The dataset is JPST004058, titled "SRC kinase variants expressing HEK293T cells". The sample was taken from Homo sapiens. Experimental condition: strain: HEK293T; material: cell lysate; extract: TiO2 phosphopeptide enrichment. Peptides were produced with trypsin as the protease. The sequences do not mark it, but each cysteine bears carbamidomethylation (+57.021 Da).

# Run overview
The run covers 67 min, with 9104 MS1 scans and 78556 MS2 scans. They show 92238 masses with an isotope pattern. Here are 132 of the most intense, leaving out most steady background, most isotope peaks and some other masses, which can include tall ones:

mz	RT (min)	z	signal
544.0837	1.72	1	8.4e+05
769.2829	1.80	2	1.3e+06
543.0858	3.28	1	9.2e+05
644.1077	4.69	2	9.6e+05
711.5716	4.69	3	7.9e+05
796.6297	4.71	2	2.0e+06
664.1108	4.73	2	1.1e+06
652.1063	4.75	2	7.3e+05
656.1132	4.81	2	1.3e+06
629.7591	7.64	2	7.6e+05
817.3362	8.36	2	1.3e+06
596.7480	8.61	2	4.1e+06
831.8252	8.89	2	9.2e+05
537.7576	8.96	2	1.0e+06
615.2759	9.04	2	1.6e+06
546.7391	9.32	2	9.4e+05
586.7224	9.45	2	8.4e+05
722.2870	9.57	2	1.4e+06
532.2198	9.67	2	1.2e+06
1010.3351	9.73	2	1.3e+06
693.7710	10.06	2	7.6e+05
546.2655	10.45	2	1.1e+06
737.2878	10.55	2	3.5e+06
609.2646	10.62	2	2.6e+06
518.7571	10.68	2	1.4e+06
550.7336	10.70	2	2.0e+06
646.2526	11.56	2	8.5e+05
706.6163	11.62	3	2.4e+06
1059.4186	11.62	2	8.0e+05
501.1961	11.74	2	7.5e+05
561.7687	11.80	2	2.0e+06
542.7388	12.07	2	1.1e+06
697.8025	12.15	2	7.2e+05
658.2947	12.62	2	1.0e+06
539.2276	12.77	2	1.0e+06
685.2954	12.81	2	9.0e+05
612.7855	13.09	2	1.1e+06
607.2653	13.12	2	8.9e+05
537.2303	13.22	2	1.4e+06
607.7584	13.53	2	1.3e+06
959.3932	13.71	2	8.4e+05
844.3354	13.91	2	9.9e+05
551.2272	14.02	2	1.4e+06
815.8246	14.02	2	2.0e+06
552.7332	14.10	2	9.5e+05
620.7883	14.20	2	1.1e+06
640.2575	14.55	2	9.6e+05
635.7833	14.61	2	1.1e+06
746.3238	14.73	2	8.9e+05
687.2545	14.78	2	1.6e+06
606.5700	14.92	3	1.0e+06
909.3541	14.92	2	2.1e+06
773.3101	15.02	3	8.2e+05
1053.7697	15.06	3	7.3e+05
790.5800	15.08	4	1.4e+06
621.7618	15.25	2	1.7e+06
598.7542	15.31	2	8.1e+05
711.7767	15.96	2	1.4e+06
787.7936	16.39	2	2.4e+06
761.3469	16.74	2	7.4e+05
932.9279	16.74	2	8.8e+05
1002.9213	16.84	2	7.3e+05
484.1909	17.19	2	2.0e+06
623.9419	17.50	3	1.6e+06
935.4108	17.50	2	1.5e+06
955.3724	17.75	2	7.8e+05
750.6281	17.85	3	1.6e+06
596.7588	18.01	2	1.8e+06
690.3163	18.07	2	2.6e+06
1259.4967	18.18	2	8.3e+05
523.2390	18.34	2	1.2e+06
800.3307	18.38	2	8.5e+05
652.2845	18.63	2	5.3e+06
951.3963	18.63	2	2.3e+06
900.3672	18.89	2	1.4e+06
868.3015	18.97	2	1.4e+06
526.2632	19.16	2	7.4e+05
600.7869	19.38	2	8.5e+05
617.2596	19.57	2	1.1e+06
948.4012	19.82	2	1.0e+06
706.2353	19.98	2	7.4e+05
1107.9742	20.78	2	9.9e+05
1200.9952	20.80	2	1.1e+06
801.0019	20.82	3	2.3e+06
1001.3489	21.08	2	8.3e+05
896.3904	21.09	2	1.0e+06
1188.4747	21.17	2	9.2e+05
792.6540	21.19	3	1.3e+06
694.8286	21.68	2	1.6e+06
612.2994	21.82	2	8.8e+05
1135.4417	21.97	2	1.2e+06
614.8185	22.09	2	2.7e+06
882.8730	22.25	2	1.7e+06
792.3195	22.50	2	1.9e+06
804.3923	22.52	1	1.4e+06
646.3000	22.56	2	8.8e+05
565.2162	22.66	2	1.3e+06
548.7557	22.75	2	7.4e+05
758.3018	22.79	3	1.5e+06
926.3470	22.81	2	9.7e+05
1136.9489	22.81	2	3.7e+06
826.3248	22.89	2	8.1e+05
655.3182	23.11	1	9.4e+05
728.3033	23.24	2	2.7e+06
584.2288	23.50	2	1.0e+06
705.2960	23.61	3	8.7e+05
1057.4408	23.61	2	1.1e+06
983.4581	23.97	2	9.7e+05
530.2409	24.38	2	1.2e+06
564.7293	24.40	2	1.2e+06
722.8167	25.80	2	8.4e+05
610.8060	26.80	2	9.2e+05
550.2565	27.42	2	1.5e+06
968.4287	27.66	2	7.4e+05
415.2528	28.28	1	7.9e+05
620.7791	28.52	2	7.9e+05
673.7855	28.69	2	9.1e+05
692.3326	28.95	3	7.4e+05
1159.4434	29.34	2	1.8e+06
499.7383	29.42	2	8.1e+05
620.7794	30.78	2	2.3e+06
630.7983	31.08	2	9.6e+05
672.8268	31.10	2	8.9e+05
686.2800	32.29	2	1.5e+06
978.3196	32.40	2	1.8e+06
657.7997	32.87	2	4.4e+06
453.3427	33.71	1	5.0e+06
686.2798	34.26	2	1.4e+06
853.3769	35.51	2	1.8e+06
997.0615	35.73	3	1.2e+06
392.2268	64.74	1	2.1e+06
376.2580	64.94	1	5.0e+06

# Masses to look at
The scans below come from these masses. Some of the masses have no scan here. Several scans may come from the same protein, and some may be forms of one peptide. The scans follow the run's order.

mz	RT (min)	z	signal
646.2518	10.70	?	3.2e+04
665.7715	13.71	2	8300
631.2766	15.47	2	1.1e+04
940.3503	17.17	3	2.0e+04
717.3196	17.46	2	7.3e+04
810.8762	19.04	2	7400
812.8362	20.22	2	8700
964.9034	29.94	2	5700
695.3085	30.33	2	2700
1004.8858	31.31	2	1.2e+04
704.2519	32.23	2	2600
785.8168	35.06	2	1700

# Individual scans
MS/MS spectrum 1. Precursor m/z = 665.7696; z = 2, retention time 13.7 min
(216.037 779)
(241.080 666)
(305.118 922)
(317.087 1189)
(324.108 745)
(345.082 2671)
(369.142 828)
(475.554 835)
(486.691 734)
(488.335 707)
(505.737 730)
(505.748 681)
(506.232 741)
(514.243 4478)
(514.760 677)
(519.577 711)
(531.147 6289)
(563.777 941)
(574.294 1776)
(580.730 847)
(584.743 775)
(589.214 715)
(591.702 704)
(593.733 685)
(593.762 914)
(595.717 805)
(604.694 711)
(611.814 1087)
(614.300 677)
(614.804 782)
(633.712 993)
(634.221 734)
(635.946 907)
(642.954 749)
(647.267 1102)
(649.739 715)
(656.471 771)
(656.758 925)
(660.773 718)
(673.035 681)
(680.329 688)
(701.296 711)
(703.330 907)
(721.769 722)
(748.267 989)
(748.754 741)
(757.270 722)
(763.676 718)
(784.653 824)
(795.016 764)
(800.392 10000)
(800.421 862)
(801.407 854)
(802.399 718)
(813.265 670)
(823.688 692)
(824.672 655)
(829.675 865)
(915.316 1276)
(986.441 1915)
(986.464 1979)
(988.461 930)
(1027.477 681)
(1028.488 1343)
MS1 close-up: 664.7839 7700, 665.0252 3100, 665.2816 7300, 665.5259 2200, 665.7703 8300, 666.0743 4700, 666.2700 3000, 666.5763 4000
Possible peptides:
- TY[Phospho]GEPESAGPSR, fairly high, 90%
Source protein: Emerin (EMD, P50402)
Peaks accounted for: 800.392 = y8; 531.147 = b4; 345.082 = b2; 986.464 = y10; 574.294 = y6; 915.316 = b8; 317.087 = a2; 656.758 = p-H2O^2+; 703.330 = y7

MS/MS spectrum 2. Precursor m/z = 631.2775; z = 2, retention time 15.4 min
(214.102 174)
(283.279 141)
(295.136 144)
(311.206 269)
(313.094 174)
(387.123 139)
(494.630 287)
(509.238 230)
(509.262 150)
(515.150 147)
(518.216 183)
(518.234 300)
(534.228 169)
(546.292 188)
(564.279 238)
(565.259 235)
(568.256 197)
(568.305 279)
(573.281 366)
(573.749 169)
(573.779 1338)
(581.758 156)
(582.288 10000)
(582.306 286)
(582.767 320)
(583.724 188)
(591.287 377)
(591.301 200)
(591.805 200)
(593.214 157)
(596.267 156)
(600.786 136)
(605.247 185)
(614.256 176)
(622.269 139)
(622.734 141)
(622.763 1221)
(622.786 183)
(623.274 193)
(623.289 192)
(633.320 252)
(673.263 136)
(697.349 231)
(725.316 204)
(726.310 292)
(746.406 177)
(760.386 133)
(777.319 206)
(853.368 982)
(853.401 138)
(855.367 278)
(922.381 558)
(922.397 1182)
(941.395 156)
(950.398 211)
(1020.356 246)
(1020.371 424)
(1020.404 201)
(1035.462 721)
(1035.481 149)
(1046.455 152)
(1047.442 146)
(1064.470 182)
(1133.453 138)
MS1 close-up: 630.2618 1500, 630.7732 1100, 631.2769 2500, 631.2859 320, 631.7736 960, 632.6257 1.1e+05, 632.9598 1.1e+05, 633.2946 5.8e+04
Possible peptides:
- KLS[Phospho]QEEYER, high, 99%
Source protein: Transport and Golgi organization protein 1 homolog (MIA3, Q5JRA6)
Peaks accounted for: 582.288 = p-H3PO4^2+; 622.763 = p-NH3^2+; 922.397 = y7-H3PO4; 853.368 = y6; 1020.371 = y7; 518.234 = y8-H3PO4^2+; 568.305 = b5-H3PO4; 311.206 = b3-H3PO4; 697.349 = b6-H3PO4; 777.319 = b6-H2O; 725.316 = y5; 596.267 = y4; 1035.481 = y8-H3PO4; 622.269 = p-H2O^2+; 1133.453 = y8

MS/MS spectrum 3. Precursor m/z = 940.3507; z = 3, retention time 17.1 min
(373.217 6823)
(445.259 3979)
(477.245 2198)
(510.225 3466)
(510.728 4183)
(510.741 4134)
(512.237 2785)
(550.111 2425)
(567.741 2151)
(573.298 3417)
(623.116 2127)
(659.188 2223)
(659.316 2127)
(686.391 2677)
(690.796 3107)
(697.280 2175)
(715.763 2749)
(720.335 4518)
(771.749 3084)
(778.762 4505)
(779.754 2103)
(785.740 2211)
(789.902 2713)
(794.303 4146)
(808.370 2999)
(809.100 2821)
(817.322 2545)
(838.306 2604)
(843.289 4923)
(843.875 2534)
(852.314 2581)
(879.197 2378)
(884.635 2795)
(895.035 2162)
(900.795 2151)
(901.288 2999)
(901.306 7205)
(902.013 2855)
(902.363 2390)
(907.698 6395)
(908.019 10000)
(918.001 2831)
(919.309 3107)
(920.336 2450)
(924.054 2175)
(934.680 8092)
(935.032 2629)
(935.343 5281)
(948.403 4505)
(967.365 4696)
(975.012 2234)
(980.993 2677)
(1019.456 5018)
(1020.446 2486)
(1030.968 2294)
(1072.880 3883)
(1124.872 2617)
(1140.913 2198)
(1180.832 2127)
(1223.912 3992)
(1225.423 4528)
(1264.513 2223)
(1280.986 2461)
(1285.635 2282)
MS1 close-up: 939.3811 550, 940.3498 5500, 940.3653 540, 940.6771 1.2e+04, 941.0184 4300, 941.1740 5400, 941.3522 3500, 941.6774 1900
Possible peptides:
- T[Phospho]CEERPAEDGSDEEDPDSM[Oxidation]EAPTR, fairly high, 85%
Source protein: WD repeat-containing protein 55 (WDR55, Q9H6Y2)
Peaks accounted for: 934.680 = p-NH3^3+; 373.217 = y3; 907.698 = p-H3PO4^3+; 1019.456 = y9; 843.289 = b14^2+; 1225.423 = b10; 720.335 = y6; 778.762 = b13^2+; 510.728 = y9^2+ isotope; 794.303 = b14-H3PO4^2+; 1223.912 = b21^2+; 510.225 = y9^2+; 573.298 = y5; 817.322 = y15-H2O^2+; 567.741 = y10^2+; 900.795 = b15^2+

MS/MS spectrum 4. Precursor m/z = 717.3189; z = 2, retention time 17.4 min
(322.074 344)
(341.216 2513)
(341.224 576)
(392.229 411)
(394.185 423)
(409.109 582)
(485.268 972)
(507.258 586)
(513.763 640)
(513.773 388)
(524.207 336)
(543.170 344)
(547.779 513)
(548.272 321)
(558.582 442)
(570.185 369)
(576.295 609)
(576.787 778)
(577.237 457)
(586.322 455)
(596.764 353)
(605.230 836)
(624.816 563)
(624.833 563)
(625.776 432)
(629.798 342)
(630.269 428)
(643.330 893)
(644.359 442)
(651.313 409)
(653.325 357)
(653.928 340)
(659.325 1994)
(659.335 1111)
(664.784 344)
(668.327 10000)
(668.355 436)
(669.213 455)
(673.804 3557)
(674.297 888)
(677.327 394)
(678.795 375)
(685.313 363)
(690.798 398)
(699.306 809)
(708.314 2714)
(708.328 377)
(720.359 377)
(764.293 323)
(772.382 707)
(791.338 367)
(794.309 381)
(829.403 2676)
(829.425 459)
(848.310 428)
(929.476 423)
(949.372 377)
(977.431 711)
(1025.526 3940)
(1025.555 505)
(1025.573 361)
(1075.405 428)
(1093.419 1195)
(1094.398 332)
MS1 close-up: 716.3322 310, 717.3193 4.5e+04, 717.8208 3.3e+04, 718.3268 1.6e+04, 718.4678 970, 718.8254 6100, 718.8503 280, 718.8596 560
Possible peptides:
- SPGS[Phospho]PVGEGTGSPPK, high, 99%
Source protein: Alpha-adducin (ADD1, P35611)
Peaks accounted for: 668.327 = p-H3PO4^2+; 1025.526 = y11; 673.804 = y14^2+; 708.314 = p-H2O^2+; 829.403 = y9; 341.216 = y3; 1093.419 = b12; 485.268 = y5; 643.330 = y7; 605.230 = b6; 772.382 = y8; 576.295 = y13-H3PO4^2+; 507.258 = b6-H3PO4; 409.109 = b4; 624.816 = y14-H3PO4^2+; 547.779 = y12-H3PO4^2+; 577.237 = a6; 586.322 = y6; 848.310 = b9; 1075.405 = b12-H2O; 949.372 = b10; 596.764 = y12^2+

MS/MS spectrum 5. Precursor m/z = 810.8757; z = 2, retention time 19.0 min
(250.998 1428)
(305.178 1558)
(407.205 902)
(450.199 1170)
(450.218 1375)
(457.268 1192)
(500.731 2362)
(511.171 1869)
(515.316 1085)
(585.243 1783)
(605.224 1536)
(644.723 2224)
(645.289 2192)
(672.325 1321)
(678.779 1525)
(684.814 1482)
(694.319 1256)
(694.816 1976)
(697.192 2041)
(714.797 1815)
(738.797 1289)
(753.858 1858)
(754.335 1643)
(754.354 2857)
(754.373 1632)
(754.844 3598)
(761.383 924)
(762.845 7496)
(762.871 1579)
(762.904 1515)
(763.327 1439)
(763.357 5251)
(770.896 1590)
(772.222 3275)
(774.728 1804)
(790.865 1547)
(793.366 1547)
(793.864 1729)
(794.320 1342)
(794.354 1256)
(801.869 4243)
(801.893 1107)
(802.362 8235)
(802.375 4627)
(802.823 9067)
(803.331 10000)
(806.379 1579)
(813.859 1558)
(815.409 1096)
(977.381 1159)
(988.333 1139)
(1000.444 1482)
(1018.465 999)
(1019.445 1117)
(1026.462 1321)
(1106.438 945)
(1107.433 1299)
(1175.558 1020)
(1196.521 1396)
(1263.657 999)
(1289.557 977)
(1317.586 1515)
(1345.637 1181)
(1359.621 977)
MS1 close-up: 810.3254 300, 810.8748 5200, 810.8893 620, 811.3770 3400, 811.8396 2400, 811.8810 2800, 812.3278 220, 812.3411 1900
Possible peptides:
- NYTAY[Phospho]RQEPIASK, fairly high, 90%
- NY[Phospho]TAYRQEPIASK, very low, 10%
Source protein: Denticleless protein homolog (DTL, Q9NZJ0)
Peaks accounted for (top candidate): 802.362 = p-NH3^2+; 802.375 = p-H2O^2+ isotope; 801.869 = p-H2O^2+; 754.354 = y12^2+ isotope; 694.816 = b11^2+ isotope; 753.858 = y12^2+; 305.178 = y3; 672.325 = y11^2+; 1107.433 = b8 isotope; 694.319 = b11^2+; 450.199 = b4; 977.381 = b7; 515.316 = y5; 1106.438 = b8

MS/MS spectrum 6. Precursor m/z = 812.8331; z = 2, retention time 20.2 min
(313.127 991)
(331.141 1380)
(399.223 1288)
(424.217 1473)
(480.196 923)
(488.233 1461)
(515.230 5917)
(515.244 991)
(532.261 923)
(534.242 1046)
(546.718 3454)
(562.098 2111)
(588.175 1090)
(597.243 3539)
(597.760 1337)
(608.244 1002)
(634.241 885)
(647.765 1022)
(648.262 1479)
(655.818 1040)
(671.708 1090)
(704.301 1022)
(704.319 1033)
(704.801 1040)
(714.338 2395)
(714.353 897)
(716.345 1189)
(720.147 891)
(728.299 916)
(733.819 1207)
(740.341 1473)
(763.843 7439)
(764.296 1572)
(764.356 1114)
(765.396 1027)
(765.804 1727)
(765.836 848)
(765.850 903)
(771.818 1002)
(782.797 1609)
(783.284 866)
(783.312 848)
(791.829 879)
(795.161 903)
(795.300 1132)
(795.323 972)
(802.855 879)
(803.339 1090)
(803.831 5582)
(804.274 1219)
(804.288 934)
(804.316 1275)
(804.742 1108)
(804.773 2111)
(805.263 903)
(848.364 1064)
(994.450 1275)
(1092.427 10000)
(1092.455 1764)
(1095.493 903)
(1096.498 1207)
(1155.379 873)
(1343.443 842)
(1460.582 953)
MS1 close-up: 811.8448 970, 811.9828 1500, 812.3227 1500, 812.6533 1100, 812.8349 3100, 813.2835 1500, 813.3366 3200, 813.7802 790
Possible peptides:
- GCLTTPNS[Phospho]PSMHSR, fairly high, 85%
Source protein: Protein cordon-bleu (COBL, O75128)
Peaks accounted for: 1092.427 = y9; 763.843 = p-H3PO4^2+; 515.230 = b5-H2O; 803.831 = p-H2O^2+; 597.243 = y10^2+; 546.718 = y9^2+; 714.338 = y6; 648.262 = y11^2+ isotope; 331.141 = b3; 804.316 = p-NH3^2+; 994.450 = y9-H3PO4; 1096.498 = y10-H3PO4 isotope; 704.801 = y12^2+ isotope; 647.765 = y11^2+; 704.301 = y12^2+; 313.127 = b3-H2O; 1095.493 = y10-H3PO4

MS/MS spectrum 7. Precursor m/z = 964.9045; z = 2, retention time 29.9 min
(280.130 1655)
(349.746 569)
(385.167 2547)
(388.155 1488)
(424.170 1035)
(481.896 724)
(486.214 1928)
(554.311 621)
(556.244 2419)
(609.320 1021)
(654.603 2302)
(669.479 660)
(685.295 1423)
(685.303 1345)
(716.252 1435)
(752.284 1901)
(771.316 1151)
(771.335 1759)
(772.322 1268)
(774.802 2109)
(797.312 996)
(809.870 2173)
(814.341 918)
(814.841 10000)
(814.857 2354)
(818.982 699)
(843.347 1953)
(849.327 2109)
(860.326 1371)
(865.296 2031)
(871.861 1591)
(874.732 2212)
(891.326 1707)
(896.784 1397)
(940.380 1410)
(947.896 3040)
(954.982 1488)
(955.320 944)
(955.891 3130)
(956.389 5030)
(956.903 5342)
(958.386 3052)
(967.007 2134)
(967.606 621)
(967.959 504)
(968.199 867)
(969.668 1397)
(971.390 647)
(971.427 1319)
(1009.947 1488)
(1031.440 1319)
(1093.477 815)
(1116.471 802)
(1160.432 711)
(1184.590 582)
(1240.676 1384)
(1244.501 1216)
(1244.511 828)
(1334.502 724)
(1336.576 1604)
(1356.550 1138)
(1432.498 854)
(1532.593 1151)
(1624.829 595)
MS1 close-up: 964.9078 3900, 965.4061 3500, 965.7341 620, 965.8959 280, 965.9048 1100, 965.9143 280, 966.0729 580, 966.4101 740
Possible peptides:
- WNSPAEEGSSDCEVFSK, high, 99%
Source protein: Heat shock 70 kDa protein 4 (HSPA4, P34932)
Peaks accounted for: 814.841 = y15^2+; 956.389 = p-NH3^2+; 955.891 = p-H2O^2+; 958.386 = b9; 556.244 = b5; 486.214 = y8^2+; 871.861 = y16^2+; 388.155 = b3; 685.295 = b6; 940.380 = b9-H2O; 971.427 = y8; 771.316 = y14^2+; 1356.550 = y12-NH3; 609.320 = y5; 797.312 = b7-NH3; 814.341 = b7; 1432.498 = b13-NH3; 1244.511 = y11; 1160.432 = b11

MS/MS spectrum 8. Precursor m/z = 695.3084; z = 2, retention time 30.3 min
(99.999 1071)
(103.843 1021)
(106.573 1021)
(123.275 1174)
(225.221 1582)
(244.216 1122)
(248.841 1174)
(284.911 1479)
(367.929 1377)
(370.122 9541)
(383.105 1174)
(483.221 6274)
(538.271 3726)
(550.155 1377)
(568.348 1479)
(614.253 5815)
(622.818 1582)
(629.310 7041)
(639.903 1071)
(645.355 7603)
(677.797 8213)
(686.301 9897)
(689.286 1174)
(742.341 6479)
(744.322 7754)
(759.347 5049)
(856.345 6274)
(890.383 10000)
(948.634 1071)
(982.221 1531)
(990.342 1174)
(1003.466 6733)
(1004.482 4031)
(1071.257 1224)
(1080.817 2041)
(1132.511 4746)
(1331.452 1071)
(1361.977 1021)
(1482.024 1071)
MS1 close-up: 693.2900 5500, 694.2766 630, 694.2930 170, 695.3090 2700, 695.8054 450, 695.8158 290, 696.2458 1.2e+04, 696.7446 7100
Possible peptides:
- QEELMQQY[Phospho]LK, fairly high, 90%
Source protein: Corepressor interacting with RBPJ 1 (CIR1, Q86X95)
Peaks accounted for: 890.383 = y6; 686.301 = p-H2O^2+; 370.122 = b3-NH3; 1003.466 = y7; 614.253 = b5-NH3; 759.347 = b6; 1132.511 = y8

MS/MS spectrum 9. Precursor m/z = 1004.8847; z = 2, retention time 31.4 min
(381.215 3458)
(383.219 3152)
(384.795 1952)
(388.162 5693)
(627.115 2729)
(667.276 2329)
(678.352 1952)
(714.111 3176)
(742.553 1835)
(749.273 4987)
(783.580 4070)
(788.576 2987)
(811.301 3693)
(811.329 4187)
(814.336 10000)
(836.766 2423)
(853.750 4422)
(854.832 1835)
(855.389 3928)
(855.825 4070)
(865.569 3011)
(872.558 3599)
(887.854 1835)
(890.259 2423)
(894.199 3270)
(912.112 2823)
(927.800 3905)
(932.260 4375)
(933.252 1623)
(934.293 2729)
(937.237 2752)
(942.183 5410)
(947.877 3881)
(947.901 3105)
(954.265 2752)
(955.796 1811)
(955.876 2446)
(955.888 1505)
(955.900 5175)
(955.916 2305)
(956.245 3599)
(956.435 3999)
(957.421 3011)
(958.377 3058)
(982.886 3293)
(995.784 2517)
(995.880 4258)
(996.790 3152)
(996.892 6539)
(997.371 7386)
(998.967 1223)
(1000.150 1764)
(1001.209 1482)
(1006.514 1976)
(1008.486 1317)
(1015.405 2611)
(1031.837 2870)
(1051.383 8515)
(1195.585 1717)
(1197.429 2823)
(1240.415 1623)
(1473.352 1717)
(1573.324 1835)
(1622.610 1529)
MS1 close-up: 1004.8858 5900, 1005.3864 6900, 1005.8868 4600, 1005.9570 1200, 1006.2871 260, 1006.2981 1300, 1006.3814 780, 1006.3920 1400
Possible peptides:
- WNSPAEEGSSDCEVFS[Phospho]K, low, 40%
- WNSPAEEGSS[Phospho]DCEVFSK, very low, 35%
- WNSPAEEGS[Phospho]SDCEVFSK, very low, 15%
Source protein: Heat shock 70 kDa protein 4 (HSPA4, P34932)
Peaks accounted for (top candidate): 814.336 = b7; 1051.383 = y8; 388.162 = b3; 955.900 = p-H3PO4^2+; 995.880 = p-H2O^2+; 811.301 = y14^2+; 958.377 = b9; 667.276 = b6-H2O; 854.832 = y15^2+

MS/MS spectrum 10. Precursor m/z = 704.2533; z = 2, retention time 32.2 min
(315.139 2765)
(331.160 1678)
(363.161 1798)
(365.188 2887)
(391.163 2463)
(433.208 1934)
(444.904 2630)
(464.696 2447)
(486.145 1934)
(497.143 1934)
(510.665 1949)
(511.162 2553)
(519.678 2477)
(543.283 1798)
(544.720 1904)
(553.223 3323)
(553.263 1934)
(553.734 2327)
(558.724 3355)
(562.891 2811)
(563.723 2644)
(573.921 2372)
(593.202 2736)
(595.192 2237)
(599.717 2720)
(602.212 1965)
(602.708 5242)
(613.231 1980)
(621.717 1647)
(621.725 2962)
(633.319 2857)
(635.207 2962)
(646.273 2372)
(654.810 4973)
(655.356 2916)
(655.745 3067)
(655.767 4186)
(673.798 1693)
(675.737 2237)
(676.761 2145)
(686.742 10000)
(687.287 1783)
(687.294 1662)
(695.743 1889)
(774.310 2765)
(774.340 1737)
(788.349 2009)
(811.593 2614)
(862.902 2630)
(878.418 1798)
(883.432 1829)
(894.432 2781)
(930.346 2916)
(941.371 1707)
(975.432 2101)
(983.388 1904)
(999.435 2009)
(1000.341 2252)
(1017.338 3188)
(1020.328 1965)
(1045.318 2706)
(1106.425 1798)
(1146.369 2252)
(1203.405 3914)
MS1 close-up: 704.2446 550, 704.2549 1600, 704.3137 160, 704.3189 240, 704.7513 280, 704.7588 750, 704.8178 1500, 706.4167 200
Possible peptides:
- GFGEY[Phospho]SRS[Phospho]PTF, medium, 80%
- GFGEYS[Phospho]RS[Phospho]PTF, very low, 10%
Source protein: BRCA1-A complex subunit Abraxas 1 (ABRAXAS1, Q6UWZ7)
Peaks accounted for (top candidate): 1203.405 = y9; 553.223 = y9-H3PO4^2+; 1017.338 = y7; 774.310 = y6; 593.202 = y9-H2O^2+; 391.163 = b4; 1000.341 = y7-NH3; 1146.369 = y8; 675.737 = y10^2+; 602.212 = y9^2+; 433.208 = y4-H3PO4; 695.743 = p-NH3^2+; 687.287 = y5; 621.717 = b10^2+

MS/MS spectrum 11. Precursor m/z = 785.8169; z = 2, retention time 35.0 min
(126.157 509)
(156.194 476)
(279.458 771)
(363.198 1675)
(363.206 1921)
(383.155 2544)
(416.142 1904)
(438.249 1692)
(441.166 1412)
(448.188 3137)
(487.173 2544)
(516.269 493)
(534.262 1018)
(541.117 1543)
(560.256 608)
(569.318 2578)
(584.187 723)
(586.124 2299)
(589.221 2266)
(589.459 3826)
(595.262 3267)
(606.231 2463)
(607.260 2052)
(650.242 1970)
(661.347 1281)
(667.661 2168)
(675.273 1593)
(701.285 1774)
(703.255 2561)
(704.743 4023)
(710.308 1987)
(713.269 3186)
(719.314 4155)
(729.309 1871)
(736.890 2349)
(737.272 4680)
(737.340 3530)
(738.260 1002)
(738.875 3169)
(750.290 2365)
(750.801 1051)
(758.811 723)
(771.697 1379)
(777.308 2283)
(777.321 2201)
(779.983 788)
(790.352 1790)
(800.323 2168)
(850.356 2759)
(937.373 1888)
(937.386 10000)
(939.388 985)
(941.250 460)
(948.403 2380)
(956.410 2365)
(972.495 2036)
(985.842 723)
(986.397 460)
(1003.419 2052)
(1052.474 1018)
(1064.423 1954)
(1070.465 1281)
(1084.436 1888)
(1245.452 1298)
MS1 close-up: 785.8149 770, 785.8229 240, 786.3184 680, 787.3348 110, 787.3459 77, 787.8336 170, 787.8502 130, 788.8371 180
Possible peptides:
- AGENDFSIMY[Phospho]STR, high, 99%
Source protein: Histone-lysine N-methyltransferase KMT5C (KMT5C, Q86Y97)
Peaks accounted for: 937.386 = y7; 737.272 = y5; 713.269 = y11-NH3^2+; 850.356 = y6; 703.255 = b7-H2O; 487.173 = b5; 606.231 = y4; 750.290 = y12^2+; 777.308 = p-NH3^2+; 416.142 = int. GEND; 1084.436 = y8; 363.198 = y3

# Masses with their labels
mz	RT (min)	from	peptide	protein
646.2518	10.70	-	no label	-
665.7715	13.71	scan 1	TY[Phospho]GEPESAGPSR	EMD
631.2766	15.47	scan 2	KLS[Phospho]QEEYER	MIA3
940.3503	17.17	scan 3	T[Phospho]CEERPAEDGSDEEDPDSM[Oxidation]EAPTR	WDR55
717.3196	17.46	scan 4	SPGS[Phospho]PVGEGTGSPPK	ADD1
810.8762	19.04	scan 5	NYTAY[Phospho]RQEPIASK (site uncertain)	DTL
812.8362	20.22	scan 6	GCLTTPNS[Phospho]PSMHSR	COBL
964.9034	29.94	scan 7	WNSPAEEGSSDCEVFSK	HSPA4
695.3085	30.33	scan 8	QEELMQQY[Phospho]LK	CIR1
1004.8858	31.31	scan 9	WNSPAEEGSSDCEVFS[Phospho]K (site uncertain)	HSPA4
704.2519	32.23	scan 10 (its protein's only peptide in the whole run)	GFGEY[Phospho]SRS[Phospho]PTF (site uncertain)	ABRAXAS1 (rests on one peptide)
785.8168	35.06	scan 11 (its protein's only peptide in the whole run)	AGENDFSIMY[Phospho]STR	KMT5C (rests on one peptide)